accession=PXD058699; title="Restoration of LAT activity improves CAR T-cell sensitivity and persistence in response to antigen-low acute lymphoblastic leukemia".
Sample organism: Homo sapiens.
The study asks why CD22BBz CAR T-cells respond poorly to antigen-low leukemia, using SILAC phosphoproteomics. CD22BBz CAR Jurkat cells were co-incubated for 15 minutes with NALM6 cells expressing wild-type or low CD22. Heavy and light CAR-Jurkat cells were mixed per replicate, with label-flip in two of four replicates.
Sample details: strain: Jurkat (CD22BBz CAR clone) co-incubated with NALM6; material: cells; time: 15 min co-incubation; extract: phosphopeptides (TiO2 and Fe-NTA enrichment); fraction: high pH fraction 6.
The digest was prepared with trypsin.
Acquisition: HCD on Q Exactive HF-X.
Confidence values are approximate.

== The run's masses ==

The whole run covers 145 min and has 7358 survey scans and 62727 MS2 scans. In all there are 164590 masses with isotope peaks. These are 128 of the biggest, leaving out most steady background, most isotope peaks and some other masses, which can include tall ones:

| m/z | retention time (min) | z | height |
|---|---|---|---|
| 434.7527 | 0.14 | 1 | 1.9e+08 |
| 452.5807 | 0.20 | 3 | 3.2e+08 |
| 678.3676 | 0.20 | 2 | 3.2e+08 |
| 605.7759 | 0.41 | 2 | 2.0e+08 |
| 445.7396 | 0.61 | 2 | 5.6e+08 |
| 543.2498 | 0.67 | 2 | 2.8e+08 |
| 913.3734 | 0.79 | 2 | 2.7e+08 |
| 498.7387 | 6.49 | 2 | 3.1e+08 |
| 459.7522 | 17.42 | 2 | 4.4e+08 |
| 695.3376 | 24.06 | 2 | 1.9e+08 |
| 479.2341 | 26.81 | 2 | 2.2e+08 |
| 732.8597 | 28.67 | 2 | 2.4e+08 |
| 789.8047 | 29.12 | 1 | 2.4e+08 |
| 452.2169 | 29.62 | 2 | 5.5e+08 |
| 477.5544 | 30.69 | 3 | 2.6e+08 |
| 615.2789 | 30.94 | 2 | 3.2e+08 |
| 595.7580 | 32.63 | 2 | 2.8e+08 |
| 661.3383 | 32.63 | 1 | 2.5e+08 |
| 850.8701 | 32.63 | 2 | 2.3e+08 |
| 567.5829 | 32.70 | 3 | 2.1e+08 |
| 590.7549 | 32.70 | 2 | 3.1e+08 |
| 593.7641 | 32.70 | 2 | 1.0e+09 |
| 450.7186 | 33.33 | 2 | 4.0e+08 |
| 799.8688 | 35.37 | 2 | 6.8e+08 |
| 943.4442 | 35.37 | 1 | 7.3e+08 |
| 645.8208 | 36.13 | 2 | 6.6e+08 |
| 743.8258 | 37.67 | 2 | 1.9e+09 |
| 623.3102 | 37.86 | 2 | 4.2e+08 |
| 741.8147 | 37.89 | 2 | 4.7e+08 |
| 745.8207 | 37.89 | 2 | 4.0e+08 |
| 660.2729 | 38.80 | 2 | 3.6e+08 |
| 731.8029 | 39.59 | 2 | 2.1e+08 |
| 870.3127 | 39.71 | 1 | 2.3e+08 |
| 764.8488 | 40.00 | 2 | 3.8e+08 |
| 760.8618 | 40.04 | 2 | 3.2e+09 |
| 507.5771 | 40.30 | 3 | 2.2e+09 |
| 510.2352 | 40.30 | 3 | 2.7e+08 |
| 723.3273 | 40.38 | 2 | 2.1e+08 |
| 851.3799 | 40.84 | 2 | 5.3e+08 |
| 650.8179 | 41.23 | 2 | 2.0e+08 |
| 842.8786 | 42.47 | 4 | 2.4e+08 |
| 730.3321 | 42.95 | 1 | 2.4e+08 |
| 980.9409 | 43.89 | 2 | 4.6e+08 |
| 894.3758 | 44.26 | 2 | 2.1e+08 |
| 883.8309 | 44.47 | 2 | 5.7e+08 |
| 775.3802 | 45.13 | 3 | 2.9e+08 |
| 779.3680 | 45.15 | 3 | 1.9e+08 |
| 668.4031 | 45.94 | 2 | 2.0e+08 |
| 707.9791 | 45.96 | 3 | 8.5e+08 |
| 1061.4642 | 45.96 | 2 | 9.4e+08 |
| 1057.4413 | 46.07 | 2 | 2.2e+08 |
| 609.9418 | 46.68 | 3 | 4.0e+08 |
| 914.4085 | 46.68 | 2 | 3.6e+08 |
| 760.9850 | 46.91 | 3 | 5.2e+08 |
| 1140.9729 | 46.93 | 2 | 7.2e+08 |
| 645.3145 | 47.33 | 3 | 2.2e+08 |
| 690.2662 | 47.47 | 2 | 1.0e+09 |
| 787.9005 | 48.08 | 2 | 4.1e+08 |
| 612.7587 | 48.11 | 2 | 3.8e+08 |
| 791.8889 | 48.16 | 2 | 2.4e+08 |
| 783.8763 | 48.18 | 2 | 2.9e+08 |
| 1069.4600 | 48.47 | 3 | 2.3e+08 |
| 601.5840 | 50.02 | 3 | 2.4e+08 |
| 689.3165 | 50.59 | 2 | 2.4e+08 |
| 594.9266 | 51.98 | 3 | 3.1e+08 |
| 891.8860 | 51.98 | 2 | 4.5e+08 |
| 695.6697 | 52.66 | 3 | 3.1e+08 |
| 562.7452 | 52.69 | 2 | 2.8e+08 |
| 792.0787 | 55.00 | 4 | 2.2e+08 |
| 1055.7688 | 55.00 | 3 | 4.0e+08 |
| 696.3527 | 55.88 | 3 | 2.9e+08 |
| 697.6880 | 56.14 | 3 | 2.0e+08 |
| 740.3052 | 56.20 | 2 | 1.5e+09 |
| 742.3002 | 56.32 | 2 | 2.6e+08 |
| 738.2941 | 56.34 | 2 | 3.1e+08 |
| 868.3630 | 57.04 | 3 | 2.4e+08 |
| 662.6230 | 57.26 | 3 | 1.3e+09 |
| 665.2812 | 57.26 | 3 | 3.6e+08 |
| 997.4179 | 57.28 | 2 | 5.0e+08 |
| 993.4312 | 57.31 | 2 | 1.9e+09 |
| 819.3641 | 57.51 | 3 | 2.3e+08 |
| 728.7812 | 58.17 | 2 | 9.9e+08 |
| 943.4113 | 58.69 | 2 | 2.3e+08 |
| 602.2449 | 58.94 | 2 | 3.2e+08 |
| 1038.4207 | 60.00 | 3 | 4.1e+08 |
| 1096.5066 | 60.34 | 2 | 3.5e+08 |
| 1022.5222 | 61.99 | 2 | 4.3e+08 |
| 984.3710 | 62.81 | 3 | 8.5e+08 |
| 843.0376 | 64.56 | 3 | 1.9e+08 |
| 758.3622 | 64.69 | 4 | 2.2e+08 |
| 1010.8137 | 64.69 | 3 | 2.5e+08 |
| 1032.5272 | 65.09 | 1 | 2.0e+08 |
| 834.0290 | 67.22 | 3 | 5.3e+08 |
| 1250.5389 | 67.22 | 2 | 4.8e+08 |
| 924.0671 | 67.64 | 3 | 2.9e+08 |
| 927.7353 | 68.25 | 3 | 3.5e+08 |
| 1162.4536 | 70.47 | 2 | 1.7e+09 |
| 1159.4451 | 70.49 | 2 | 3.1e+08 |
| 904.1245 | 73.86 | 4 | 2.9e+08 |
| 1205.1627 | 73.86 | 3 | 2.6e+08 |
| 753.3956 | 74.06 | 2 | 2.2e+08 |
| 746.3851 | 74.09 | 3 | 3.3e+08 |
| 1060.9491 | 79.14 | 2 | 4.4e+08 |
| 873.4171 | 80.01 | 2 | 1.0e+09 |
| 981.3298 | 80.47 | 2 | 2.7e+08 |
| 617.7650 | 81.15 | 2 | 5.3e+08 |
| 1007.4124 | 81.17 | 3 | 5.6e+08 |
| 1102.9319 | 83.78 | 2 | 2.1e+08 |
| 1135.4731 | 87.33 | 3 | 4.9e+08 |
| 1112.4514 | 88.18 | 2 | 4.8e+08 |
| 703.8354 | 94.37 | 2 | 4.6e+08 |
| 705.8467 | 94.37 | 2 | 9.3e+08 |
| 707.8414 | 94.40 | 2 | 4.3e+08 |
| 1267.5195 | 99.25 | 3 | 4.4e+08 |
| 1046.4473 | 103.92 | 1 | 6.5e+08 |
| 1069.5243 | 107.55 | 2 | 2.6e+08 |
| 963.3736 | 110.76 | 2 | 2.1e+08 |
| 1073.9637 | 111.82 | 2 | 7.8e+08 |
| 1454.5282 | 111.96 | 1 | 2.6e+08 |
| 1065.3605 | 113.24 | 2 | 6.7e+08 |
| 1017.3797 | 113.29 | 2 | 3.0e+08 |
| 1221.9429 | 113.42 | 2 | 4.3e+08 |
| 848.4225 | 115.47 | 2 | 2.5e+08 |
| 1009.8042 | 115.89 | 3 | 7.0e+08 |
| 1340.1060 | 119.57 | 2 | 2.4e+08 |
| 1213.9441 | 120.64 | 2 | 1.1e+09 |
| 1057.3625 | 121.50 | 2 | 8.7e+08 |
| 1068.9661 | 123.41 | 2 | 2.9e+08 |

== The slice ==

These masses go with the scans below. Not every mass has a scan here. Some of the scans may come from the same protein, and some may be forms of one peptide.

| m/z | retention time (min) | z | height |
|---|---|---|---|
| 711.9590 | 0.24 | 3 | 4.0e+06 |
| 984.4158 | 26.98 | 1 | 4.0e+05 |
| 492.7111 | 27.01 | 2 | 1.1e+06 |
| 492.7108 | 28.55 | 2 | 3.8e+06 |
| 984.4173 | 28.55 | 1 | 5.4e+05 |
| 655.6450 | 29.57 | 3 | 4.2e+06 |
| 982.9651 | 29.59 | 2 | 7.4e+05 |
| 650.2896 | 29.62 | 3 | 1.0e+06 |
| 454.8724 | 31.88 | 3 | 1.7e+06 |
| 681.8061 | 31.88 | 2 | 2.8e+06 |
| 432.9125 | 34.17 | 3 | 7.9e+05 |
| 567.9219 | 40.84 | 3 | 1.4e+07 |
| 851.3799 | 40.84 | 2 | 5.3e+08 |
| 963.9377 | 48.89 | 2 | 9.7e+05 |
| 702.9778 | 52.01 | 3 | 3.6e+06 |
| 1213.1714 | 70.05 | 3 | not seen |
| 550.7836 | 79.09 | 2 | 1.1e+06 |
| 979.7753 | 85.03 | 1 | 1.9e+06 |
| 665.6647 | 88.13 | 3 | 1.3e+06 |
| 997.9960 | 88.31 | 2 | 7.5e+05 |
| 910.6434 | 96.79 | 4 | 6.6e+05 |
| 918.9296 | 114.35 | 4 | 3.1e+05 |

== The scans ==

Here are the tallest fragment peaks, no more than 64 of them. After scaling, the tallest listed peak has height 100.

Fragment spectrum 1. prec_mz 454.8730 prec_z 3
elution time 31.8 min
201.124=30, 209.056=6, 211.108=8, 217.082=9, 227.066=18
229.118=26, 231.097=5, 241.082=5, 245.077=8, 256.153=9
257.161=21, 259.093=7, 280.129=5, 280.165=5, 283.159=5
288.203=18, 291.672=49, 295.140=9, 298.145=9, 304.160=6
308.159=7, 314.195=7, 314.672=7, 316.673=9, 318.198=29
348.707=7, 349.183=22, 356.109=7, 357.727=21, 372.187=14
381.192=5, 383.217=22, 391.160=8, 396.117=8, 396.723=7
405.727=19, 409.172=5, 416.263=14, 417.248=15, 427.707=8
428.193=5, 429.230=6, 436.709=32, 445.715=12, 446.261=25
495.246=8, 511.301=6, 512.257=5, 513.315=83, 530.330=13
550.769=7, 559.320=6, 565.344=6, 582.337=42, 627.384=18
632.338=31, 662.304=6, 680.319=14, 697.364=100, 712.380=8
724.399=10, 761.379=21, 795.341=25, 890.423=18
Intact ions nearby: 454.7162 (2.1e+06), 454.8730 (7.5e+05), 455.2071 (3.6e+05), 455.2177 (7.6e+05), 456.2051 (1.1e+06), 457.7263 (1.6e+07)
Possible sequences:
1. EDEVEEWQHR[Label:13C(6)] (very high)
Source protein: Ezrin (EZR, P15311)
Fragment matches:
201.124=30 "n/a", 209.056=6 "n/a", 211.108=8 "n/a", 217.082=9 "a2", 227.066=18 "b2-18"
229.118=26 "n/a", 231.097=5 "n/a", 241.082=5 "n/a", 245.077=8 "b2", 256.153=9 "n/a"
257.161=21 "n/a", 259.093=7 "n/a", 280.129=5 "n/a", 280.165=5 "n/a", 283.159=5 "n/a"
288.203=18 "n/a", 291.672=49 "n/a", 295.140=9 "n/a", 298.145=9 "n/a", 304.160=6 "n/a"
308.159=7 "y4-17^2+", 314.195=7 "n/a", 314.672=7 "n/a", 316.673=9 "y4^2+", 318.198=29 "y2"
348.707=7 "n/a", 349.183=22 "n/a", 356.109=7 "b3-18", 357.727=21 "n/a", 372.187=14 "y5-18^2+"
381.192=5 "y5^2+", 383.217=22 "n/a", 391.160=8 "n/a", 396.117=8 "n/a", 396.723=7 "n/a"
405.727=19 "n/a", 409.172=5 "n/a", 416.263=14 "n/a", 417.248=15 "n/a", 427.707=8 "n/a"
428.193=5 "n/a", 429.230=6 "y3-17", 436.709=32 "y6-18^2+", 445.715=12 "y6^2+", 446.261=25 "y3"
495.246=8 "y7^2+", 511.301=6 "n/a", 512.257=5 "n/a", 513.315=83 "n/a", 530.330=13 "n/a"
550.769=7 "y8-18^2+", 559.320=6 "n/a", 565.344=6 "n/a", 582.337=42 "n/a", 627.384=18 "n/a"
632.338=31 "y4", 662.304=6 "n/a", 680.319=14 "n/a", 697.364=100 "n/a", 712.380=8 "n/a"
724.399=10 "n/a", 761.379=21 "y5", 795.341=25 "n/a", 890.423=18 "y6"

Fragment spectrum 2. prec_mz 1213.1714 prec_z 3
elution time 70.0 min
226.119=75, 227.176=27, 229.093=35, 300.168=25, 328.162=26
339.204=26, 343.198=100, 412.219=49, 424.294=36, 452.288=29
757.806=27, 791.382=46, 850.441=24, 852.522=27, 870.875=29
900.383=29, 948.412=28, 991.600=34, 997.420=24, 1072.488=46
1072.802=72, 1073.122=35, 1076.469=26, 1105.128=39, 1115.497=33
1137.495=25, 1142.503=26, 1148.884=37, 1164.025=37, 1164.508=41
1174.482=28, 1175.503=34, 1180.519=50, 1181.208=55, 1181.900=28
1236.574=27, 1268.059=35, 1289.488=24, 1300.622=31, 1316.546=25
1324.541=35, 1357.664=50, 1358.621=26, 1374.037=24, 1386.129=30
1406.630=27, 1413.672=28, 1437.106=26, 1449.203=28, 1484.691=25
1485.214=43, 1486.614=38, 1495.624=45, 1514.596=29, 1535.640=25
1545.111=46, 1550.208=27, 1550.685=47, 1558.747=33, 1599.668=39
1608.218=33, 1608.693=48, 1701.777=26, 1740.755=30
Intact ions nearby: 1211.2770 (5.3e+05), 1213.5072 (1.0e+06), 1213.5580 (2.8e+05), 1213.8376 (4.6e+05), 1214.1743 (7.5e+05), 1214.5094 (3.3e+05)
Possible sequences:
1. LLGPAPEDDGGHNDHSQPQAS[Phospho]QDQDSHTLS[Phospho]PQV (moderate)
2. LLGPAPEDDGGHNDHSQPQAS[Phospho]QDQDS[Phospho]HTLSPQV (very low)
Source protein: Zinc finger protein 592 (ZNF592, Q92610)
Fragment matches for the first candidate:
226.119=75 "int(GPA)", 227.176=27 "b2", 229.093=35 "n/a", 300.168=25 "n/a", 328.162=26 "n/a"
339.204=26 "int(LGPA)", 343.198=100 "y3", 412.219=49 "y4-98", 424.294=36 "a5", 452.288=29 "b5"
757.806=27 "n/a", 791.382=46 "n/a", 850.441=24 "y8-98", 852.522=27 "n/a", 870.875=29 "b17^2+"
900.383=29 "y16-98^2+", 948.412=28 "y8", 991.600=34 "n/a", 997.420=24 "n/a", 1072.488=46 "n/a"
1072.802=72 "n/a", 1073.122=35 "n/a", 1076.469=26 "y19-98^2+", 1105.128=39 "n/a", 1115.497=33 "n/a"
1137.495=25 "n/a", 1142.503=26 "n/a", 1148.884=37 "n/a", 1164.025=37 "n/a", 1164.508=41 "n/a"
1174.482=28 "y10-17", 1175.503=34 "n/a", 1180.519=50 "precursor-98^3+", 1181.208=55 "n/a", 1181.900=28 "n/a"
1236.574=27 "n/a", 1268.059=35 "n/a", 1289.488=24 "y11-17", 1300.622=31 "n/a", 1316.546=25 "y24-98^2+"
1324.541=35 "n/a", 1357.664=50 "n/a", 1358.621=26 "n/a", 1374.037=24 "y25-98^2+", 1386.129=30 "n/a"
1406.630=27 "n/a", 1413.672=28 "n/a", 1437.106=26 "n/a", 1449.203=28 "n/a", 1484.691=25 "n/a"
1485.214=43 "n/a", 1486.614=38 "n/a", 1495.624=45 "n/a", 1514.596=29 "n/a", 1535.640=25 "n/a"
1545.111=46 "n/a", 1550.208=27 "n/a", 1550.685=47 "n/a", 1558.747=33 "n/a", 1599.668=39 "n/a"
1608.218=33 "n/a", 1608.693=48 "n/a", 1701.777=26 "n/a", 1740.755=30 "b17"

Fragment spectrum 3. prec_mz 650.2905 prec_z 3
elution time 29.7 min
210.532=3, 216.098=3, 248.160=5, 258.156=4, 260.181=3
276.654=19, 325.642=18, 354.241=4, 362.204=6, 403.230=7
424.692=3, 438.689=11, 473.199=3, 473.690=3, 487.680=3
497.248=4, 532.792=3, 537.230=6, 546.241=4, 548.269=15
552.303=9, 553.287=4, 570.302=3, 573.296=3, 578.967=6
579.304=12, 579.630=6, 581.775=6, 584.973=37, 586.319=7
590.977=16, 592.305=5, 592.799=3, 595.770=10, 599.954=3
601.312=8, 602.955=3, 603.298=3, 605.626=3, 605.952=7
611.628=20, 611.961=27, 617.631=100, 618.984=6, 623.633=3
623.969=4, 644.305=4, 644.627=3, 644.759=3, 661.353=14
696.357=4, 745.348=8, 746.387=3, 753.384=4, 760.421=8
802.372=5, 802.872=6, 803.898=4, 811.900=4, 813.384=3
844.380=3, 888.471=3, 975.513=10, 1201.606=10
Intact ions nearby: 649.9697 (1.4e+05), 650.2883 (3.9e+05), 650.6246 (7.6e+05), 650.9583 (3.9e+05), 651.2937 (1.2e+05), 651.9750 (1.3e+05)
Possible sequences:
1. TRS[Phospho]RS[Phospho]PESQVIGENTK (high)
2. T[Phospho]RSRS[Phospho]PESQVIGENTK (very low)
Source protein: Isoform 2 of Zinc finger Ran-binding domain-containing protein 2 (ZRANB2, O95218-2)
Fragment matches for the first candidate:
210.532=3 "n/a", 216.098=3 "int(SQ)", 248.160=5 "y2", 258.156=4 "b2", 260.181=3 "n/a"
276.654=19 "n/a", 325.642=18 "b5-98^2+", 354.241=4 "n/a", 362.204=6 "y3", 403.230=7 "n/a"
424.692=3 "n/a", 438.689=11 "b7-98^2+", 473.199=3 "n/a", 473.690=3 "n/a", 487.680=3 "b7^2+"
497.248=4 "n/a", 532.792=3 "n/a", 537.230=6 "n/a", 546.241=4 "b9-98^2+", 548.269=15 "y5"
552.303=9 "n/a", 553.287=4 "n/a", 570.302=3 "n/a", 573.296=3 "n/a", 578.967=6 "n/a"
579.304=12 "n/a", 579.630=6 "n/a", 581.775=6 "n/a", 584.973=37 "n/a", 586.319=7 "n/a"
590.977=16 "n/a", 592.305=5 "y11-18^2+", 592.799=3 "y11-17^2+", 595.770=10 "b10-98^2+", 599.954=3 "n/a"
601.312=8 "y11^2+", 602.955=3 "n/a", 603.298=3 "n/a", 605.626=3 "n/a", 605.952=7 "n/a"
611.628=20 "n/a", 611.961=27 "n/a", 617.631=100 "precursor-98^3+", 618.984=6 "n/a", 623.633=3 "n/a"
623.969=4 "n/a", 644.305=4 "n/a", 644.627=3 "n/a", 644.759=3 "b10^2+", 661.353=14 "y6"
696.357=4 "n/a", 745.348=8 "b13-98^2+", 746.387=3 "n/a", 753.384=4 "n/a", 760.421=8 "y7"
802.372=5 "b14-98^2+", 802.872=6 "b14-98^2+ M+1", 803.898=4 "n/a", 811.900=4 "n/a", 813.384=3 "n/a"
844.380=3 "n/a", 888.471=3 "y8", 975.513=10 "y9", 1201.606=10 "y11"

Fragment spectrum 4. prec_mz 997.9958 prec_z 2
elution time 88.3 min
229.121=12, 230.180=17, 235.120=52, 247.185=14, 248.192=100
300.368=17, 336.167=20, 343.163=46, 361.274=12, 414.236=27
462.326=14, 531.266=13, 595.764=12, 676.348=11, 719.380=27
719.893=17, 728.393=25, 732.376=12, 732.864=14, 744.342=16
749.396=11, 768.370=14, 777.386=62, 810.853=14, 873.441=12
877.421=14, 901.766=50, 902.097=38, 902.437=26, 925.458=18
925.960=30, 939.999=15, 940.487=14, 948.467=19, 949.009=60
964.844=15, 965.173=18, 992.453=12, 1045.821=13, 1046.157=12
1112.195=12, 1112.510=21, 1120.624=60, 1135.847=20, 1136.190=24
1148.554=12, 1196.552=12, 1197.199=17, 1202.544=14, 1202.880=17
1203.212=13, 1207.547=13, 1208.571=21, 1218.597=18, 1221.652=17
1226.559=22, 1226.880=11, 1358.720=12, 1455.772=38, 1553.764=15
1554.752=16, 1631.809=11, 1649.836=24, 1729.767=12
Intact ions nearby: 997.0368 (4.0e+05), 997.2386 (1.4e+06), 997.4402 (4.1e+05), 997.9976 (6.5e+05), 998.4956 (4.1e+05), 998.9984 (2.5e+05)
Possible sequences:
1. LDNVPHTPSS[Phospho]YIETLPK[Label:2H(4)] (low)
2. LDNVPHTPS[Phospho]SYIETLPK[Label:2H(4)] (low)
Source protein: Nucleosome assembly protein 1-like 4 (NAP1L4, Q99733)
Fragment matches for the first candidate:
229.121=12 "b2", 230.180=17 "y2-18", 235.120=52 "n/a", 247.185=14 "n/a", 248.192=100 "y2"
300.368=17 "n/a", 336.167=20 "int(PHT)", 343.163=46 "b3", 361.274=12 "y3", 414.236=27 "n/a"
462.326=14 "y4", 531.266=13 "n/a", 595.764=12 "n/a", 676.348=11 "b6", 719.380=27 "n/a"
719.893=17 "n/a", 728.393=25 "y13-98^2+", 732.376=12 "n/a", 732.864=14 "n/a", 744.342=16 "n/a"
749.396=11 "a7", 768.370=14 "y13-18^2+", 777.386=62 "b7", 810.853=14 "n/a", 873.441=12 "n/a"
877.421=14 "n/a", 901.766=50 "n/a", 902.097=38 "n/a", 902.437=26 "n/a", 925.458=18 "n/a"
925.960=30 "n/a", 939.999=15 "n/a", 940.487=14 "n/a", 948.467=19 "n/a", 949.009=60 "precursor-98^2+"
964.844=15 "n/a", 965.173=18 "n/a", 992.453=12 "n/a", 1045.821=13 "n/a", 1046.157=12 "n/a"
1112.195=12 "n/a", 1112.510=21 "n/a", 1120.624=60 "y10-98", 1135.847=20 "n/a", 1136.190=24 "n/a"
1148.554=12 "n/a", 1196.552=12 "n/a", 1197.199=17 "n/a", 1202.544=14 "n/a", 1202.880=17 "n/a"
1203.212=13 "n/a", 1207.547=13 "n/a", 1208.571=21 "n/a", 1218.597=18 "y10", 1221.652=17 "y11-98"
1226.559=22 "n/a", 1226.880=11 "n/a", 1358.720=12 "y12-98", 1455.772=38 "y13-98", 1553.764=15 "y13"
1554.752=16 "n/a", 1631.809=11 "n/a", 1649.836=24 "b15-98", 1729.767=12 "b15-18"

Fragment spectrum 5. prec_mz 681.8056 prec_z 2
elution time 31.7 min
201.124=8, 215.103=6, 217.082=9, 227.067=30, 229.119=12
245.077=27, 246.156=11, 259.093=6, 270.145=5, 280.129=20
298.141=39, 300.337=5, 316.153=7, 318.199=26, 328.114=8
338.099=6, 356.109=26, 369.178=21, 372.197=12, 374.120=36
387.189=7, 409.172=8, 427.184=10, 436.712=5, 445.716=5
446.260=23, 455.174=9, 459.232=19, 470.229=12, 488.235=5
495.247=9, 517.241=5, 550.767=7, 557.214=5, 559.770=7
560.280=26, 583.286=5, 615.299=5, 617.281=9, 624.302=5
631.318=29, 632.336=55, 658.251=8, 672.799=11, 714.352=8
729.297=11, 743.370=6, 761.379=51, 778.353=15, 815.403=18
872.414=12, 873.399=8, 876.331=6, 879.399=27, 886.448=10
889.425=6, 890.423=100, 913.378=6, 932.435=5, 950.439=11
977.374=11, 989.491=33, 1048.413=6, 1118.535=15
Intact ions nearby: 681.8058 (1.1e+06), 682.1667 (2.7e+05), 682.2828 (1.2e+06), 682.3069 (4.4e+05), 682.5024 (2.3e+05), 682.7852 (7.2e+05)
Same neutral mass as scan 1, at another charge and at about the same time. The peaks in common include scan 1's b2, y2, y3, y4, y5, y6, y6^2+ and y7^2+.
Possible sequences:
1. EDEVEEWQHR[Label:13C(6)] (very high)
Source protein: Ezrin (EZR, P15311)
Fragment matches:
201.124=8 "int(EV-28)", 215.103=6 "n/a", 217.082=9 "a2", 227.067=30 "b2-18", 229.119=12 "int(EV)"
245.077=27 "b2", 246.156=11 "n/a", 259.093=6 "int(EE)", 270.145=5 "n/a", 280.129=20 "n/a"
298.141=39 "n/a", 300.337=5 "n/a", 316.153=7 "n/a", 318.199=26 "y2", 328.114=8 "n/a"
338.099=6 "n/a", 356.109=26 "b3-18", 369.178=21 "n/a", 372.197=12 "n/a", 374.120=36 "b3"
387.189=7 "n/a", 409.172=8 "n/a", 427.184=10 "n/a", 436.712=5 "y6-18^2+", 445.716=5 "y6^2+"
446.260=23 "y3", 455.174=9 "b4-18", 459.232=19 "n/a", 470.229=12 "n/a", 488.235=5 "n/a"
495.247=9 "y7^2+", 517.241=5 "n/a", 550.767=7 "y8-18^2+", 557.214=5 "n/a", 559.770=7 "y8^2+"
560.280=26 "n/a", 583.286=5 "n/a", 615.299=5 "n/a", 617.281=9 "y9^2+", 624.302=5 "n/a"
631.318=29 "n/a", 632.336=55 "y4", 658.251=8 "n/a", 672.799=11 "precursor-18^2+", 714.352=8 "n/a"
729.297=11 "n/a", 743.370=6 "y5-18", 761.379=51 "y5", 778.353=15 "n/a", 815.403=18 "n/a"
872.414=12 "y6-18", 873.399=8 "y6-17", 876.331=6 "n/a", 879.399=27 "n/a", 886.448=10 "n/a"
889.425=6 "n/a", 890.423=100 "y6", 913.378=6 "n/a", 932.435=5 "n/a", 950.439=11 "n/a"
977.374=11 "n/a", 989.491=33 "y7", 1048.413=6 "n/a", 1118.535=15 "y8"

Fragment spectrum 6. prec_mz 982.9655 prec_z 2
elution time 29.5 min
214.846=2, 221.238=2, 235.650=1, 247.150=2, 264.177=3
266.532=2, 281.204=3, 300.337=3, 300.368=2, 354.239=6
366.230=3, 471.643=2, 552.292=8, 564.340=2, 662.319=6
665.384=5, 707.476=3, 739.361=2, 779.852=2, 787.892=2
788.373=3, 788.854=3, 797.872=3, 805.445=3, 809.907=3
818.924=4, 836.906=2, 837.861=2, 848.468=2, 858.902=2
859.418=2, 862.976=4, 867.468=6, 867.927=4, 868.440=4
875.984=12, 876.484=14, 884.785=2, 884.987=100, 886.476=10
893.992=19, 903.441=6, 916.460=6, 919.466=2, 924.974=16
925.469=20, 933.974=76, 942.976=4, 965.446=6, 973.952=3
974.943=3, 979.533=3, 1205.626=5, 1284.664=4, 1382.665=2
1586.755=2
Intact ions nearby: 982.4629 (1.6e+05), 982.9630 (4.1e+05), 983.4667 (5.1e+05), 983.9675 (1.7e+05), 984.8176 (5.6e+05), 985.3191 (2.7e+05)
Possible sequences:
1. TR[Label:13C(6)]S[Phospho]R[Label:13C(6)]S[Phospho]PESQVIGENTK[Label:2H(4)] (high)
Source protein: Isoform 2 of Zinc finger Ran-binding domain-containing protein 2 (ZRANB2, O95218-2)
Fragment matches:
214.846=2 "n/a", 221.238=2 "n/a", 235.650=1 "n/a", 247.150=2 "b2-17", 264.177=3 "b2"
266.532=2 "n/a", 281.204=3 "n/a", 300.337=3 "n/a", 300.368=2 "n/a", 354.239=6 "n/a"
366.230=3 "y3", 471.643=2 "n/a", 552.292=8 "y5", 564.340=2 "n/a", 662.319=6 "b5-98"
665.384=5 "y6", 707.476=3 "n/a", 739.361=2 "n/a", 779.852=2 "n/a", 787.892=2 "n/a"
788.373=3 "n/a", 788.854=3 "n/a", 797.872=3 "n/a", 805.445=3 "n/a", 809.907=3 "n/a"
818.924=4 "n/a", 836.906=2 "n/a", 837.861=2 "n/a", 848.468=2 "n/a", 858.902=2 "b15-98^2+"
859.418=2 "n/a", 862.976=4 "n/a", 867.468=6 "n/a", 867.927=4 "n/a", 868.440=4 "n/a"
875.984=12 "n/a", 876.484=14 "n/a", 884.785=2 "n/a", 884.987=100 "n/a", 886.476=10 "n/a"
893.992=19 "n/a", 903.441=6 "n/a", 916.460=6 "n/a", 919.466=2 "n/a", 924.974=16 "n/a"
925.469=20 "n/a", 933.974=76 "precursor-98^2+", 942.976=4 "n/a", 965.446=6 "n/a", 973.952=3 "precursor-18^2+"
974.943=3 "n/a", 979.533=3 "y9", 1205.626=5 "y11", 1284.664=4 "n/a", 1382.665=2 "n/a"
1586.755=2 "n/a"

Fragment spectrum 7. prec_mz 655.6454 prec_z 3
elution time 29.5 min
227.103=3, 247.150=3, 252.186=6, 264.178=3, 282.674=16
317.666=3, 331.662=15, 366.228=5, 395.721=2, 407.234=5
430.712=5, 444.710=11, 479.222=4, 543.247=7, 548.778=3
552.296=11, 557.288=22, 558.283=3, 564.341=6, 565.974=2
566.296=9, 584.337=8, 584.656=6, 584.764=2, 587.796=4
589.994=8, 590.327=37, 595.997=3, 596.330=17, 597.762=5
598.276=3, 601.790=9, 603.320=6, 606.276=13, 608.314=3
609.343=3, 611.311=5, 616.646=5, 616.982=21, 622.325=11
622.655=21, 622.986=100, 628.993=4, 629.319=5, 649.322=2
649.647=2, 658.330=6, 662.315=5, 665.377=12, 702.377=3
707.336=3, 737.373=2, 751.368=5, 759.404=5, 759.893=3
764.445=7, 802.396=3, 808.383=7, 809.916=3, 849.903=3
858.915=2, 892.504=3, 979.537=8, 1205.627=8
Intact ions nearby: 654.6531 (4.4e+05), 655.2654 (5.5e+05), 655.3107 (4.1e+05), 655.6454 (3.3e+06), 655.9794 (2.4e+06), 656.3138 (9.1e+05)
Same neutral mass as scan 6, at another charge and at about the same time. The peaks in common include scan 6's b2, y3, y5, y6, y9 and y11.
Possible sequences:
1. TR[Label:13C(6)]S[Phospho]R[Label:13C(6)]S[Phospho]PESQVIGENTK[Label:2H(4)] (high)
Source protein: Isoform 2 of Zinc finger Ran-binding domain-containing protein 2 (ZRANB2, O95218-2)
Fragment matches:
227.103=3 "int(PE)", 247.150=3 "b2-17", 252.186=6 "y2", 264.178=3 "b2", 282.674=16 "n/a"
317.666=3 "n/a", 331.662=15 "b5-98^2+", 366.228=5 "y3", 395.721=2 "n/a", 407.234=5 "n/a"
430.712=5 "n/a", 444.710=11 "b7-98^2+", 479.222=4 "n/a", 543.247=7 "n/a", 548.778=3 "n/a"
552.296=11 "y5", 557.288=22 "n/a", 558.283=3 "n/a", 564.341=6 "n/a", 565.974=2 "n/a"
566.296=9 "n/a", 584.337=8 "n/a", 584.656=6 "n/a", 584.764=2 "n/a", 587.796=4 "n/a"
589.994=8 "n/a", 590.327=37 "n/a", 595.997=3 "n/a", 596.330=17 "n/a", 597.762=5 "n/a"
598.276=3 "n/a", 601.790=9 "b10-98^2+", 603.320=6 "y11^2+", 606.276=13 "n/a", 608.314=3 "n/a"
609.343=3 "n/a", 611.311=5 "n/a", 616.646=5 "n/a", 616.982=21 "n/a", 622.325=11 "n/a"
622.655=21 "n/a", 622.986=100 "precursor-98^3+", 628.993=4 "n/a", 629.319=5 "n/a", 649.322=2 "n/a"
649.647=2 "precursor-18^3+", 658.330=6 "b11-98^2+", 662.315=5 "b5-98", 665.377=12 "y6", 702.377=3 "n/a"
707.336=3 "n/a", 737.373=2 "n/a", 751.368=5 "b13-98^2+", 759.404=5 "n/a", 759.893=3 "n/a"
764.445=7 "y7", 802.396=3 "y14-98^2+", 808.383=7 "b14-98^2+", 809.916=3 "n/a", 849.903=3 "n/a"
858.915=2 "b15-98^2+", 892.504=3 "y8", 979.537=8 "y9", 1205.627=8 "y11"

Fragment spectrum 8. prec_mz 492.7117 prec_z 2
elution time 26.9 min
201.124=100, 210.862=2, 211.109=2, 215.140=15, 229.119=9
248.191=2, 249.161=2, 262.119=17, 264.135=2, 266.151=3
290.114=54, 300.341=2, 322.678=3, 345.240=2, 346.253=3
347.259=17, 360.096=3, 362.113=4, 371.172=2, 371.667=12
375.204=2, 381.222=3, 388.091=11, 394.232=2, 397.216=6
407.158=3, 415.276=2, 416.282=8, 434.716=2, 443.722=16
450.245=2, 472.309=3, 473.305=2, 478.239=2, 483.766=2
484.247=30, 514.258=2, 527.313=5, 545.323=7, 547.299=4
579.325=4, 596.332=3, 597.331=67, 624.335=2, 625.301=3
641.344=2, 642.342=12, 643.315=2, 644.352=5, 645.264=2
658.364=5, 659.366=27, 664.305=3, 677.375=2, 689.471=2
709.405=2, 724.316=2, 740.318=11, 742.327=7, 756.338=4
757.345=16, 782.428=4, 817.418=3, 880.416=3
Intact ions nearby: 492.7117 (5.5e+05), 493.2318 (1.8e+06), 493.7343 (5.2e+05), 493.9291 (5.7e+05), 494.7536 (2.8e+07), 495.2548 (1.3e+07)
Possible sequences:
1. S[Phospho]GYLSSER[Label:13C(6)] (very high)
Source protein: Ezrin (EZR, P15311)
Fragment matches:
201.124=100 "n/a", 210.862=2 "n/a", 211.109=2 "n/a", 215.140=15 "n/a", 229.119=9 "n/a"
248.191=2 "n/a", 249.161=2 "n/a", 262.119=17 "n/a", 264.135=2 "n/a", 266.151=3 "n/a"
290.114=54 "b3-98", 300.341=2 "n/a", 322.678=3 "n/a", 345.240=2 "n/a", 346.253=3 "n/a"
347.259=17 "n/a", 360.096=3 "a3", 362.113=4 "n/a", 371.172=2 "n/a", 371.667=12 "n/a"
375.204=2 "n/a", 381.222=3 "n/a", 388.091=11 "b3", 394.232=2 "n/a", 397.216=6 "y3"
407.158=3 "n/a", 415.276=2 "n/a", 416.282=8 "n/a", 434.716=2 "n/a", 443.722=16 "precursor-98^2+"
450.245=2 "n/a", 472.309=3 "n/a", 473.305=2 "n/a", 478.239=2 "n/a", 483.766=2 "n/a"
484.247=30 "y4", 514.258=2 "n/a", 527.313=5 "n/a", 545.323=7 "n/a", 547.299=4 "n/a"
579.325=4 "y5-18", 596.332=3 "n/a", 597.331=67 "y5", 624.335=2 "n/a", 625.301=3 "n/a"
641.344=2 "n/a", 642.342=12 "n/a", 643.315=2 "n/a", 644.352=5 "n/a", 645.264=2 "n/a"
658.364=5 "n/a", 659.366=27 "n/a", 664.305=3 "n/a", 677.375=2 "n/a", 689.471=2 "n/a"
709.405=2 "n/a", 724.316=2 "n/a", 740.318=11 "n/a", 742.327=7 "n/a", 756.338=4 "n/a"
757.345=16 "n/a", 782.428=4 "n/a", 817.418=3 "y7", 880.416=3 "n/a"

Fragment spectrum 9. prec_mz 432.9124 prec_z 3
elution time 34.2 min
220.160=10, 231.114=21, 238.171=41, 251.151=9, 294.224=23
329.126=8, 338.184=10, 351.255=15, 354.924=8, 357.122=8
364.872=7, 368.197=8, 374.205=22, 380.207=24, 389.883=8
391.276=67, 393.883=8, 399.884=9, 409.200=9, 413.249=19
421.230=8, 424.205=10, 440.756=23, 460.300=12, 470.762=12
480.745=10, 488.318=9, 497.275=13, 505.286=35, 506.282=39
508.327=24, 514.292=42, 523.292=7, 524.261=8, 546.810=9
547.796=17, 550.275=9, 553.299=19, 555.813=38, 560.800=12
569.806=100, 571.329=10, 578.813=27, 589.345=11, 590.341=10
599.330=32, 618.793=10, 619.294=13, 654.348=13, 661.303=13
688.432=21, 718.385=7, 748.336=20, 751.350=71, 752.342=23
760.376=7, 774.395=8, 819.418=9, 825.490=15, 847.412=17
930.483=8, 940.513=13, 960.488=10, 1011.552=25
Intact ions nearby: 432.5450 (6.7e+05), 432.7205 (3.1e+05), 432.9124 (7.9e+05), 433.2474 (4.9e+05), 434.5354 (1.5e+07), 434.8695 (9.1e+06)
Possible sequences:
1. VSVADHSLHLSK[Label:2H(4)] (very high)
Source protein: Peroxiredoxin-4 (PRDX4, Q13162)
Fragment matches:
220.160=10 "y2-18", 231.114=21 "n/a", 238.171=41 "y2", 251.151=9 "n/a", 294.224=23 "n/a"
329.126=8 "n/a", 338.184=10 "int(HSL)", 351.255=15 "y3", 354.924=8 "n/a", 357.122=8 "n/a"
364.872=7 "n/a", 368.197=8 "n/a", 374.205=22 "n/a", 380.207=24 "n/a", 389.883=8 "n/a"
391.276=67 "n/a", 393.883=8 "n/a", 399.884=9 "n/a", 409.200=9 "n/a", 413.249=19 "y7^2+"
421.230=8 "n/a", 424.205=10 "n/a", 440.756=23 "n/a", 460.300=12 "n/a", 470.762=12 "y8^2+"
480.745=10 "n/a", 488.318=9 "y4", 497.275=13 "y9-18^2+", 505.286=35 "n/a", 506.282=39 "y9^2+"
508.327=24 "n/a", 514.292=42 "n/a", 523.292=7 "n/a", 524.261=8 "n/a", 546.810=9 "y10-18^2+"
547.796=17 "n/a", 550.275=9 "n/a", 553.299=19 "n/a", 555.813=38 "y10^2+", 560.800=12 "n/a"
569.806=100 "n/a", 571.329=10 "n/a", 578.813=27 "n/a", 589.345=11 "n/a", 590.341=10 "n/a"
599.330=32 "y11^2+", 618.793=10 "n/a", 619.294=13 "n/a", 654.348=13 "n/a", 661.303=13 "n/a"
688.432=21 "y6", 718.385=7 "n/a", 748.336=20 "n/a", 751.350=71 "n/a", 752.342=23 "n/a"
760.376=7 "n/a", 774.395=8 "n/a", 819.418=9 "n/a", 825.490=15 "y7", 847.412=17 "n/a"
930.483=8 "n/a", 940.513=13 "y8", 960.488=10 "n/a", 1011.552=25 "y9"

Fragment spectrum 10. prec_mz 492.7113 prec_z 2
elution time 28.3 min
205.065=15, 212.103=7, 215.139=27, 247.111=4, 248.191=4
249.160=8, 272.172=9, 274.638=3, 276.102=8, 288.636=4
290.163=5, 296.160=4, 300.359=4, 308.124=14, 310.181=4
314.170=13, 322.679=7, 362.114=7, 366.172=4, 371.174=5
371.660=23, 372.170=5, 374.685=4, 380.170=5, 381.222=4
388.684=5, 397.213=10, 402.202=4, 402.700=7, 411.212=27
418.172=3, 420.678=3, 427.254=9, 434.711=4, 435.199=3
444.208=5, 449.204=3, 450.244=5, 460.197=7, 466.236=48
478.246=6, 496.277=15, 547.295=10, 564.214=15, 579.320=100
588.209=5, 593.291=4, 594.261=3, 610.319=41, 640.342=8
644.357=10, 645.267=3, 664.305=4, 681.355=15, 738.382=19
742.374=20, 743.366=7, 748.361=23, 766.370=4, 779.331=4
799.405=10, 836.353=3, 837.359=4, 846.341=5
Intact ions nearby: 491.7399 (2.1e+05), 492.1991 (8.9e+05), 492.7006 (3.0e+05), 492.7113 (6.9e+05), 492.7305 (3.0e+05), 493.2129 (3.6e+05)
Possible sequences:
1. SGYLS[Phospho]SER[Label:13C(6)] (high)
Source protein: Ezrin (EZR, P15311)
Fragment matches:
205.065=15 "n/a", 212.103=7 "n/a", 215.139=27 "n/a", 247.111=4 "n/a", 248.191=4 "n/a"
249.160=8 "n/a", 272.172=9 "n/a", 274.638=3 "n/a", 276.102=8 "n/a", 288.636=4 "n/a"
290.163=5 "y5-98^2+", 296.160=4 "n/a", 300.359=4 "n/a", 308.124=14 "b3", 310.181=4 "y2"
314.170=13 "n/a", 322.679=7 "n/a", 362.114=7 "n/a", 366.172=4 "n/a", 371.174=5 "n/a"
371.660=23 "n/a", 372.170=5 "n/a", 374.685=4 "n/a", 380.170=5 "n/a", 381.222=4 "n/a"
388.684=5 "n/a", 397.213=10 "y3", 402.202=4 "n/a", 402.700=7 "n/a", 411.212=27 "n/a"
418.172=3 "n/a", 420.678=3 "y6^2+", 427.254=9 "n/a", 434.711=4 "n/a", 435.199=3 "n/a"
444.208=5 "n/a", 449.204=3 "n/a", 450.244=5 "n/a", 460.197=7 "n/a", 466.236=48 "y4-98"
478.246=6 "n/a", 496.277=15 "n/a", 547.295=10 "n/a", 564.214=15 "y4", 579.320=100 "y5-98"
588.209=5 "b5", 593.291=4 "n/a", 594.261=3 "n/a", 610.319=41 "n/a", 640.342=8 "n/a"
644.357=10 "n/a", 645.267=3 "n/a", 664.305=4 "n/a", 681.355=15 "n/a", 738.382=19 "n/a"
742.374=20 "y6-98", 743.366=7 "n/a", 748.361=23 "n/a", 766.370=4 "n/a", 779.331=4 "n/a"
799.405=10 "y7-98", 836.353=3 "n/a", 837.359=4 "n/a", 846.341=5 "n/a"

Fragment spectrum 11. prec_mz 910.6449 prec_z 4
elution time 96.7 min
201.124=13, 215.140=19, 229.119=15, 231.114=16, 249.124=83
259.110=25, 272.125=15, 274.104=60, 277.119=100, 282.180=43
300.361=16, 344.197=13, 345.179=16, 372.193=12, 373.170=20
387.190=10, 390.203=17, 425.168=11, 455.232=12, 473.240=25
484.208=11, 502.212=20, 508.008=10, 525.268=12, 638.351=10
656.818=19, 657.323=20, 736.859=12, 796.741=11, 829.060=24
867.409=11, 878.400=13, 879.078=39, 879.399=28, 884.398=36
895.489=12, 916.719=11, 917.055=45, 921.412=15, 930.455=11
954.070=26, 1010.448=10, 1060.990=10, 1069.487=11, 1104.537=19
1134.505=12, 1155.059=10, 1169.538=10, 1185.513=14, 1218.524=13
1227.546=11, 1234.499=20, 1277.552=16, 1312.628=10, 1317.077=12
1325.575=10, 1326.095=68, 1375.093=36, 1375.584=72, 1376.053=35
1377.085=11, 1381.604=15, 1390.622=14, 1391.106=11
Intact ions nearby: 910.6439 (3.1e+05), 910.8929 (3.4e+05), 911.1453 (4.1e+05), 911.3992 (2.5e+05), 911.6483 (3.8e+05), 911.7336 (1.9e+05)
Possible sequences:
1. EFITGDVEPTDAESEWHS[Phospho]ENEEEEK[Label:2H(4)]LAGDMK[Label:2H(4)] (low)
2. EFITGDVEPTDAES[Phospho]EWHSENEEEEK[Label:2H(4)]LAGDMK[Label:2H(4)] (very low)
Source protein: Nucleosome assembly protein 1-like 4 (NAP1L4, Q99733)
Fragment matches for the first candidate:
201.124=13 "n/a", 215.140=19 "n/a", 229.119=15 "n/a", 231.114=16 "n/a", 249.124=83 "a2"
259.110=25 "b2-18", 272.125=15 "int(GDV)", 274.104=60 "int(TGD)", 277.119=100 "b2", 282.180=43 "y2"
300.361=16 "n/a", 344.197=13 "n/a", 345.179=16 "n/a", 372.193=12 "b3-18", 373.170=20 "n/a"
387.190=10 "int(ITGD)", 390.203=17 "b3", 425.168=11 "n/a", 455.232=12 "n/a", 473.240=25 "b4-18"
484.208=11 "n/a", 502.212=20 "n/a", 508.008=10 "n/a", 525.268=12 "y5", 638.351=10 "y6"
656.818=19 "n/a", 657.323=20 "n/a", 736.859=12 "n/a", 796.741=11 "n/a", 829.060=24 "n/a"
867.409=11 "n/a", 878.400=13 "n/a", 879.078=39 "n/a", 879.399=28 "n/a", 884.398=36 "n/a"
895.489=12 "n/a", 916.719=11 "n/a", 917.055=45 "y23^3+", 921.412=15 "n/a", 930.455=11 "n/a"
954.070=26 "n/a", 1010.448=10 "y16^2+", 1060.990=10 "n/a", 1069.487=11 "y18-98^2+", 1104.537=19 "n/a"
1134.505=12 "n/a", 1155.059=10 "n/a", 1169.538=10 "y20-98^2+", 1185.513=14 "n/a", 1218.524=13 "y20^2+"
1227.546=11 "n/a", 1234.499=20 "n/a", 1277.552=16 "y22-98^2+", 1312.628=10 "n/a", 1317.077=12 "n/a"
1325.575=10 "n/a", 1326.095=68 "y23-98^2+", 1375.093=36 "y23^2+", 1375.584=72 "y23^2+ M+1", 1376.053=35 "n/a"
1377.085=11 "n/a", 1381.604=15 "n/a", 1390.622=14 "y24-98^2+", 1391.106=11 "n/a"

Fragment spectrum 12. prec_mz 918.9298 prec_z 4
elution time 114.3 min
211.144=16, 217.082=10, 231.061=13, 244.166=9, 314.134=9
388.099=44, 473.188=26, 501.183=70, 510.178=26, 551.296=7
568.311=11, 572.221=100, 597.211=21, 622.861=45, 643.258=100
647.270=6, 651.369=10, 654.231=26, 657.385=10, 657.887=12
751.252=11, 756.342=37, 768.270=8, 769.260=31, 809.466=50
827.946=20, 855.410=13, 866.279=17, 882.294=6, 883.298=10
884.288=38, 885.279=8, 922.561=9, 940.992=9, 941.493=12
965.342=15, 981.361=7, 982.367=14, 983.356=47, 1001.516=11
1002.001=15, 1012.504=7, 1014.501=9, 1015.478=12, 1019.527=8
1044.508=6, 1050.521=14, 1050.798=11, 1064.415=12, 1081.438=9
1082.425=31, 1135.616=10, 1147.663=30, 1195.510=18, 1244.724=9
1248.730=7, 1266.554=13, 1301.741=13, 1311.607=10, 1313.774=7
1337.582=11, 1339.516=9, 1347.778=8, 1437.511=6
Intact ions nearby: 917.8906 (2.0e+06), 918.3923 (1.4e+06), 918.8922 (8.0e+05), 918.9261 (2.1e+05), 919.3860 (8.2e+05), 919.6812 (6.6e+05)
Possible sequences:
1. SEPLPTFNQFS[Phospho]PISS[Phospho]PEPEDPIKDNGFGIKPK (very low)
2. SEPLPTFNQFS[Phospho]PIS[Phospho]SPEPEDPIKDNGFGIKPK (very low)
3. SEPLPTFNQFSPIS[Phospho]S[Phospho]PEPEDPIKDNGFGIKPK (very low)
Source protein: Zinc finger protein 592 (ZNF592, Q92610), if the peptide is right
Fragment matches for the first candidate:
211.144=16 "n/a", 217.082=10 "b2", 231.061=13 "n/a", 244.166=9 "y2", 314.134=9 "b3"
388.099=44 "n/a", 473.188=26 "n/a", 501.183=70 "n/a", 510.178=26 "n/a", 551.296=7 "n/a"
568.311=11 "n/a", 572.221=100 "n/a", 597.211=21 "n/a", 622.861=45 "n/a", 643.258=100 "n/a"
647.270=6 "n/a", 651.369=10 "n/a", 654.231=26 "n/a", 657.385=10 "y12^2+", 657.887=12 "y12^2+ M+1"
751.252=11 "n/a", 756.342=37 "n/a", 768.270=8 "n/a", 769.260=31 "n/a", 809.466=50 "n/a"
827.946=20 "y15^2+", 855.410=13 "n/a", 866.279=17 "n/a", 882.294=6 "n/a", 883.298=10 "n/a"
884.288=38 "n/a", 885.279=8 "n/a", 922.561=9 "n/a", 940.992=9 "y17^2+", 941.493=12 "y17^2+ M+1"
965.342=15 "n/a", 981.361=7 "n/a", 982.367=14 "n/a", 983.356=47 "n/a", 1001.516=11 "n/a"
1002.001=15 "n/a", 1012.504=7 "n/a", 1014.501=9 "b9", 1015.478=12 "y18-18^2+", 1019.527=8 "n/a"
1044.508=6 "n/a", 1050.521=14 "n/a", 1050.798=11 "n/a", 1064.415=12 "n/a", 1081.438=9 "n/a"
1082.425=31 "n/a", 1135.616=10 "n/a", 1147.663=30 "n/a", 1195.510=18 "n/a", 1244.724=9 "n/a"
1248.730=7 "n/a", 1266.554=13 "n/a", 1301.741=13 "n/a", 1311.607=10 "n/a", 1313.774=7 "y12"
1337.582=11 "n/a", 1339.516=9 "n/a", 1347.778=8 "n/a", 1437.511=6 "n/a"

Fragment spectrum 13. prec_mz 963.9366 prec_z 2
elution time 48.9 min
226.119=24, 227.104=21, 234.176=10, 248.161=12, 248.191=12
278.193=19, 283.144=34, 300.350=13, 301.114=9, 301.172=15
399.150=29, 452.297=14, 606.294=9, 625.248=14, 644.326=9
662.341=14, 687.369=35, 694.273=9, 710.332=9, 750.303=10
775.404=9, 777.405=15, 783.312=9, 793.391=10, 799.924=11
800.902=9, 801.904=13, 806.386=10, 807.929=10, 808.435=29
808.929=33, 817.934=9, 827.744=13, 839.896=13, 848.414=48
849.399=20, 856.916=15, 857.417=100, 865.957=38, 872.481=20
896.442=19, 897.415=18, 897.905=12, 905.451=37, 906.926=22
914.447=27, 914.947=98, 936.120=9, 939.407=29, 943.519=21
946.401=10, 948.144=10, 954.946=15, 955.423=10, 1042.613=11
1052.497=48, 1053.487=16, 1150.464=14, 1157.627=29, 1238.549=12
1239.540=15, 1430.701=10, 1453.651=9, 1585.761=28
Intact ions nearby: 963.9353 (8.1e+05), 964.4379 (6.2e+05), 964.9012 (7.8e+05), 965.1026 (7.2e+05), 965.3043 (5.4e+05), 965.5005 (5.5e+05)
Possible sequences:
1. S[Phospho]R[Label:13C(6)]S[Phospho]PESQVIGENTK[Label:2H(4)]QP (very high)
Source protein: Isoform 2 of Zinc finger Ran-binding domain-containing protein 2 (ZRANB2, O95218-2)
Fragment matches:
226.119=24 "y2-18", 227.104=21 "y2-17", 234.176=10 "n/a", 248.161=12 "n/a", 248.191=12 "n/a"
278.193=19 "n/a", 283.144=34 "n/a", 300.350=13 "n/a", 301.114=9 "int(GEN)", 301.172=15 "n/a"
399.150=29 "b3-98", 452.297=14 "n/a", 606.294=9 "n/a", 625.248=14 "b5-98", 644.326=9 "n/a"
662.341=14 "n/a", 687.369=35 "n/a", 694.273=9 "n/a", 710.332=9 "n/a", 750.303=10 "n/a"
775.404=9 "n/a", 777.405=15 "y7", 783.312=9 "n/a", 793.391=10 "b14-98^2+", 799.924=11 "n/a"
800.902=9 "n/a", 801.904=13 "n/a", 806.386=10 "n/a", 807.929=10 "n/a", 808.435=29 "n/a"
808.929=33 "n/a", 817.934=9 "n/a", 827.744=13 "n/a", 839.896=13 "n/a", 848.414=48 "n/a"
849.399=20 "n/a", 856.916=15 "n/a", 857.417=100 "b15-98^2+", 865.957=38 "n/a", 872.481=20 "y8-18"
896.442=19 "n/a", 897.415=18 "n/a", 897.905=12 "b15-17^2+", 905.451=37 "n/a", 906.926=22 "n/a"
914.447=27 "n/a", 914.947=98 "precursor-98^2+", 936.120=9 "n/a", 939.407=29 "b8-98", 943.519=21 "n/a"
946.401=10 "n/a", 948.144=10 "n/a", 954.946=15 "precursor-18^2+", 955.423=10 "precursor-17^2+", 1042.613=11 "n/a"
1052.497=48 "b9-98", 1053.487=16 "n/a", 1150.464=14 "b9", 1157.627=29 "n/a", 1238.549=12 "b11-98"
1239.540=15 "n/a", 1430.701=10 "n/a", 1453.651=9 "b13-98", 1585.761=28 "b14-98"

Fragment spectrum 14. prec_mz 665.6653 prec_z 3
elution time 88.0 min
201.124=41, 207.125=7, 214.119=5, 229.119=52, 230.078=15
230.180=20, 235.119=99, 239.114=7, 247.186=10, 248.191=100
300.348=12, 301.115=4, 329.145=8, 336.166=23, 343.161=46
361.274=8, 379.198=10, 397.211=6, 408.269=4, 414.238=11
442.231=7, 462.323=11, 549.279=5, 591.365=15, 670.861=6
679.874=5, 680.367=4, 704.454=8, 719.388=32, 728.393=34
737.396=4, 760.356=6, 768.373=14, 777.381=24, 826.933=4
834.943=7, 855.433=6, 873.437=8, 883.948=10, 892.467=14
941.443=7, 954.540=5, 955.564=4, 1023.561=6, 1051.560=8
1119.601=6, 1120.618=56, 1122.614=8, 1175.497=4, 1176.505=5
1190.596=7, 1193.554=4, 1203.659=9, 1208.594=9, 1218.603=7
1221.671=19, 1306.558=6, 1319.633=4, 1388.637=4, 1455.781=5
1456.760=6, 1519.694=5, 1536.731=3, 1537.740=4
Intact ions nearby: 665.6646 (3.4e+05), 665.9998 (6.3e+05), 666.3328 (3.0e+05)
Possible sequences:
1. LDNVPHTPS[Phospho]SYIETLPK[Label:2H(4)] (moderate)
2. LDNVPHTPSS[Phospho]YIETLPK[Label:2H(4)] (very low)
Source protein: Nucleosome assembly protein 1-like 4 (NAP1L4, Q99733)
Fragment matches for the first candidate:
201.124=41 "a2", 207.125=7 "int(PH-28)", 214.119=5 "int(NV)", 229.119=52 "b2", 230.078=15 "int(DN)"
230.180=20 "y2-18", 235.119=99 "int(PH)", 239.114=7 "int(HT)", 247.186=10 "n/a", 248.191=100 "y2"
300.348=12 "n/a", 301.115=4 "n/a", 329.145=8 "int(DNV)", 336.166=23 "int(PHT)", 343.161=46 "b3"
361.274=8 "y3", 379.198=10 "n/a", 397.211=6 "n/a", 408.269=4 "n/a", 414.238=11 "a4"
442.231=7 "b4", 462.323=11 "y4", 549.279=5 "n/a", 591.365=15 "y5", 670.861=6 "n/a"
679.874=5 "y12-98^2+", 680.367=4 "n/a", 704.454=8 "y6", 719.388=32 "n/a", 728.393=34 "y13-98^2+"
737.396=4 "n/a", 760.356=6 "b7-17", 768.373=14 "y13-18^2+", 777.381=24 "b7", 826.933=4 "n/a"
834.943=7 "y15-98^2+", 855.433=6 "n/a", 873.437=8 "n/a", 883.948=10 "y15^2+", 892.467=14 "y16-98^2+"
941.443=7 "y16^2+", 954.540=5 "y8", 955.564=4 "n/a", 1023.561=6 "y9-98", 1051.560=8 "n/a"
1119.601=6 "n/a", 1120.618=56 "y10-98", 1122.614=8 "n/a", 1175.497=4 "n/a", 1176.505=5 "n/a"
1190.596=7 "n/a", 1193.554=4 "b11-98", 1203.659=9 "n/a", 1208.594=9 "n/a", 1218.603=7 "y10"
1221.671=19 "y11-98", 1306.558=6 "n/a", 1319.633=4 "y11", 1388.637=4 "n/a", 1455.781=5 "y13-98"
1456.760=6 "n/a", 1519.694=5 "n/a", 1536.731=3 "b14-98", 1537.740=4 "b14-98 M+1"

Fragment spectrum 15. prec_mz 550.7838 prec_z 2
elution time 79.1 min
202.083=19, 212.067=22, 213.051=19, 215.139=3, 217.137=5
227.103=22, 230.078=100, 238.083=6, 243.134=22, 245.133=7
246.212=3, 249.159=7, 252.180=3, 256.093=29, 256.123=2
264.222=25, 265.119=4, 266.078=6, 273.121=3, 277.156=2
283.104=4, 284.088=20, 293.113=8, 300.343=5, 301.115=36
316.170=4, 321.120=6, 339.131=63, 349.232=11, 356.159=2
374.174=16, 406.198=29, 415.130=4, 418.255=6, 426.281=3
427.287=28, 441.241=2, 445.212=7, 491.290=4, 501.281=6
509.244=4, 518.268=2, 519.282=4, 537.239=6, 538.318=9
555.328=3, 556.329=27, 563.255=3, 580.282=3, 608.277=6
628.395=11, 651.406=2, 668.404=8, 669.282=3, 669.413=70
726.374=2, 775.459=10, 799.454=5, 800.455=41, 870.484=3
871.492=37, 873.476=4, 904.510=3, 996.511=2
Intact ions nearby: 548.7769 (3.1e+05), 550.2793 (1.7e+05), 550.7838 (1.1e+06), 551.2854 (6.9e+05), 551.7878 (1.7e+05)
Possible sequences:
1. DNAMLEYLK[Label:2H(4)] (very high)
Source protein: Ezrin (EZR, P15311)
Fragment matches:
202.083=19 "a2", 212.067=22 "b2-18", 213.051=19 "b2-17", 215.139=3 "int(LE-28)", 217.137=5 "int(ML-28)"
227.103=22 "n/a", 230.078=100 "b2", 238.083=6 "n/a", 243.134=22 "int(LE)", 245.133=7 "int(ML)"
246.212=3 "y2-18", 249.159=7 "int(YL-28)", 252.180=3 "n/a", 256.093=29 "n/a", 256.123=2 "n/a"
264.222=25 "y2", 265.119=4 "int(EY-28)", 266.078=6 "n/a", 273.121=3 "a3", 277.156=2 "int(YL)"
283.104=4 "b3-18", 284.088=20 "b3-17", 293.113=8 "int(EY)", 300.343=5 "n/a", 301.115=36 "b3"
316.170=4 "int(AML)", 321.120=6 "n/a", 339.131=63 "n/a", 349.232=11 "n/a", 356.159=2 "n/a"
374.174=16 "int(MLE)", 406.198=29 "int(LEY)", 415.130=4 "b4-17", 418.255=6 "n/a", 426.281=3 "n/a"
427.287=28 "y3", 441.241=2 "n/a", 445.212=7 "int(AMLE)", 491.290=4 "n/a", 501.281=6 "n/a"
509.244=4 "n/a", 518.268=2 "n/a", 519.282=4 "int(LEYL)", 537.239=6 "int(MLEY)", 538.318=9 "y4-18"
555.328=3 "n/a", 556.329=27 "y4", 563.255=3 "n/a", 580.282=3 "n/a", 608.277=6 "n/a"
628.395=11 "n/a", 651.406=2 "y5-18", 668.404=8 "n/a", 669.282=3 "n/a", 669.413=70 "y5"
726.374=2 "n/a", 775.459=10 "n/a", 799.454=5 "n/a", 800.455=41 "y6", 870.484=3 "n/a"
871.492=37 "y7", 873.476=4 "n/a", 904.510=3 "n/a", 996.511=2 "n/a"

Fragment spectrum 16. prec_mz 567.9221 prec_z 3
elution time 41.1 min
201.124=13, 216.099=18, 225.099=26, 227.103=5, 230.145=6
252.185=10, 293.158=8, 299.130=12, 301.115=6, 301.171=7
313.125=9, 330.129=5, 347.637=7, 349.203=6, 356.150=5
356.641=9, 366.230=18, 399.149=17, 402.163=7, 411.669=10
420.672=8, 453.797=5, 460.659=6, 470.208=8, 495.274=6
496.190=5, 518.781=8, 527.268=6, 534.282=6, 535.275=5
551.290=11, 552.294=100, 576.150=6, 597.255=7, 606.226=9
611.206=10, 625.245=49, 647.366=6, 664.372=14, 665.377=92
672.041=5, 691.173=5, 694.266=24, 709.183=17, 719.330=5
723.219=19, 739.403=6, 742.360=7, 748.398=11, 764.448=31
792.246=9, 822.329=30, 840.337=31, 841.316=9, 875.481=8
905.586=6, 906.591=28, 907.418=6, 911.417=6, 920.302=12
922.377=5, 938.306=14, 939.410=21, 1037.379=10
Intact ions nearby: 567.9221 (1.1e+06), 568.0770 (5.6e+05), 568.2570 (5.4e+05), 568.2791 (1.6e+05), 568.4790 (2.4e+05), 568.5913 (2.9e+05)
Against scan 7, the neutral mass is about 263.17 Da lighter. Recurring here: that scan's y2, y3, y5, y6 and y7.
Possible sequences:
1. S[Phospho]R[Label:13C(6)]S[Phospho]PESQVIGENTK[Label:2H(4)] (very high)
Source protein: Isoform 2 of Zinc finger Ran-binding domain-containing protein 2 (ZRANB2, O95218-2)
Fragment matches:
201.124=13 "n/a", 216.099=18 "int(SQ)", 225.099=26 "n/a", 227.103=5 "int(PE)", 230.145=6 "n/a"
252.185=10 "y2", 293.158=8 "n/a", 299.130=12 "n/a", 301.115=6 "int(GEN)", 301.171=7 "n/a"
313.125=9 "b5-98^2+", 330.129=5 "b2", 347.637=7 "n/a", 349.203=6 "y3-17", 356.150=5 "n/a"
356.641=9 "b6-98^2+", 366.230=18 "y3", 399.149=17 "b3-98", 402.163=7 "int(GENT)", 411.669=10 "n/a"
420.672=8 "b7-98^2+", 453.797=5 "n/a", 460.659=6 "b7-18^2+", 470.208=8 "b8-98^2+", 495.274=6 "y4"
496.190=5 "n/a", 518.781=8 "n/a", 527.268=6 "n/a", 534.282=6 "y5-18", 535.275=5 "y5-17"
551.290=11 "n/a", 552.294=100 "y5", 576.150=6 "n/a", 597.255=7 "n/a", 606.226=9 "n/a"
611.206=10 "n/a", 625.245=49 "b5-98", 647.366=6 "y6-18", 664.372=14 "n/a", 665.377=92 "y6"
672.041=5 "n/a", 691.173=5 "n/a", 694.266=24 "n/a", 709.183=17 "n/a", 719.330=5 "n/a"
723.219=19 "b5", 739.403=6 "n/a", 742.360=7 "n/a", 748.398=11 "n/a", 764.448=31 "y7"
792.246=9 "b6-18", 822.329=30 "n/a", 840.337=31 "b7-98", 841.316=9 "n/a", 875.481=8 "y8-17"
905.586=6 "n/a", 906.591=28 "n/a", 907.418=6 "n/a", 911.417=6 "n/a", 920.302=12 "b7-18"
922.377=5 "n/a", 938.306=14 "b7", 939.410=21 "b8-98", 1037.379=10 "b8"

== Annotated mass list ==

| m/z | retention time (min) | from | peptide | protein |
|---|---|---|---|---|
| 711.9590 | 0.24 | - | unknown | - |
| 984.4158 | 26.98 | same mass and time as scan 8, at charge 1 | S[Phospho]GYLSSER[Label:13C(6)] | EZR |
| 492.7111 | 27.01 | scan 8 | S[Phospho]GYLSSER[Label:13C(6)] | EZR |
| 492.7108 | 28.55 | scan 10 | SGYLS[Phospho]SER[Label:13C(6)] | EZR |
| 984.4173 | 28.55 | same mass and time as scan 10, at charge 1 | SGYLS[Phospho]SER[Label:13C(6)] | EZR |
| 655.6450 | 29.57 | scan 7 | TR[Label:13C(6)]S[Phospho]R[Label:13C(6)]S[Phospho]PESQVIGENTK[Label:2H(4)] | ZRANB2 |
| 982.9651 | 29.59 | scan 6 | TR[Label:13C(6)]S[Phospho]R[Label:13C(6)]S[Phospho]PESQVIGENTK[Label:2H(4)] | ZRANB2 |
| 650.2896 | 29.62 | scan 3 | TRS[Phospho]RS[Phospho]PESQVIGENTK (site uncertain) | ZRANB2 |
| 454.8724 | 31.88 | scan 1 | EDEVEEWQHR[Label:13C(6)] | EZR |
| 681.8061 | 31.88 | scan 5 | EDEVEEWQHR[Label:13C(6)] | EZR |
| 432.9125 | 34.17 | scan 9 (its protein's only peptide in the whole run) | VSVADHSLHLSK[Label:2H(4)] | PRDX4 (rests on one peptide) |
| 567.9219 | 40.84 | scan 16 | S[Phospho]R[Label:13C(6)]S[Phospho]PESQVIGENTK[Label:2H(4)] | ZRANB2 |
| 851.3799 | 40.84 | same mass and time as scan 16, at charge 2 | S[Phospho]R[Label:13C(6)]S[Phospho]PESQVIGENTK[Label:2H(4)] | ZRANB2 |
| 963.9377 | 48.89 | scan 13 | S[Phospho]R[Label:13C(6)]S[Phospho]PESQVIGENTK[Label:2H(4)]QP | ZRANB2 |
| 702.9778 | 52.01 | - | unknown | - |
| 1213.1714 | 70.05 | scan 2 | LLGPAPEDDGGHNDHSQPQAS[Phospho]QDQDSHTLS[Phospho]PQV (site uncertain) | ZNF592 |
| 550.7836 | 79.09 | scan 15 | DNAMLEYLK[Label:2H(4)] | EZR |
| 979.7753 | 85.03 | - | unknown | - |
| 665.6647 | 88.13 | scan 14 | LDNVPHTPS[Phospho]SYIETLPK[Label:2H(4)] (site uncertain) | NAP1L4 |
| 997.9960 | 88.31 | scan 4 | LDNVPHTPSS[Phospho]YIETLPK[Label:2H(4)] (site uncertain) | NAP1L4 |
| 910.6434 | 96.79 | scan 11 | EFITGDVEPTDAESEWHS[Phospho]ENEEEEK[Label:2H(4)]LAGDMK[Label:2H(4)] (site uncertain) | NAP1L4 |
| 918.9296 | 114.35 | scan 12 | SEPLPTFNQFS[Phospho]PISS[Phospho]PEPEDPIKDNGFGIKPK (only a guess) | ZNF592, if the peptide is right |

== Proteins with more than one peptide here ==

- Scans 1, 5, 8, 10 and 15: 3 peptides of Ezrin (EZR, P15311). These scans cover residues 144-151, 185-193 and 439-448 of its 586 residues.
- Scans 3, 6, 7, 13 and 16: 3 peptides of Isoform 2 of Zinc finger Ran-binding domain-containing protein 2 (ZRANB2, O95218-2). These scans cover residues 303-320 of its 320 residues.
- Scans 4, 11 and 14: 2 peptides of Nucleosome assembly protein 1-like 4 (NAP1L4, Q99733). These scans cover residues 45-61 and 108-138 of its 375 residues.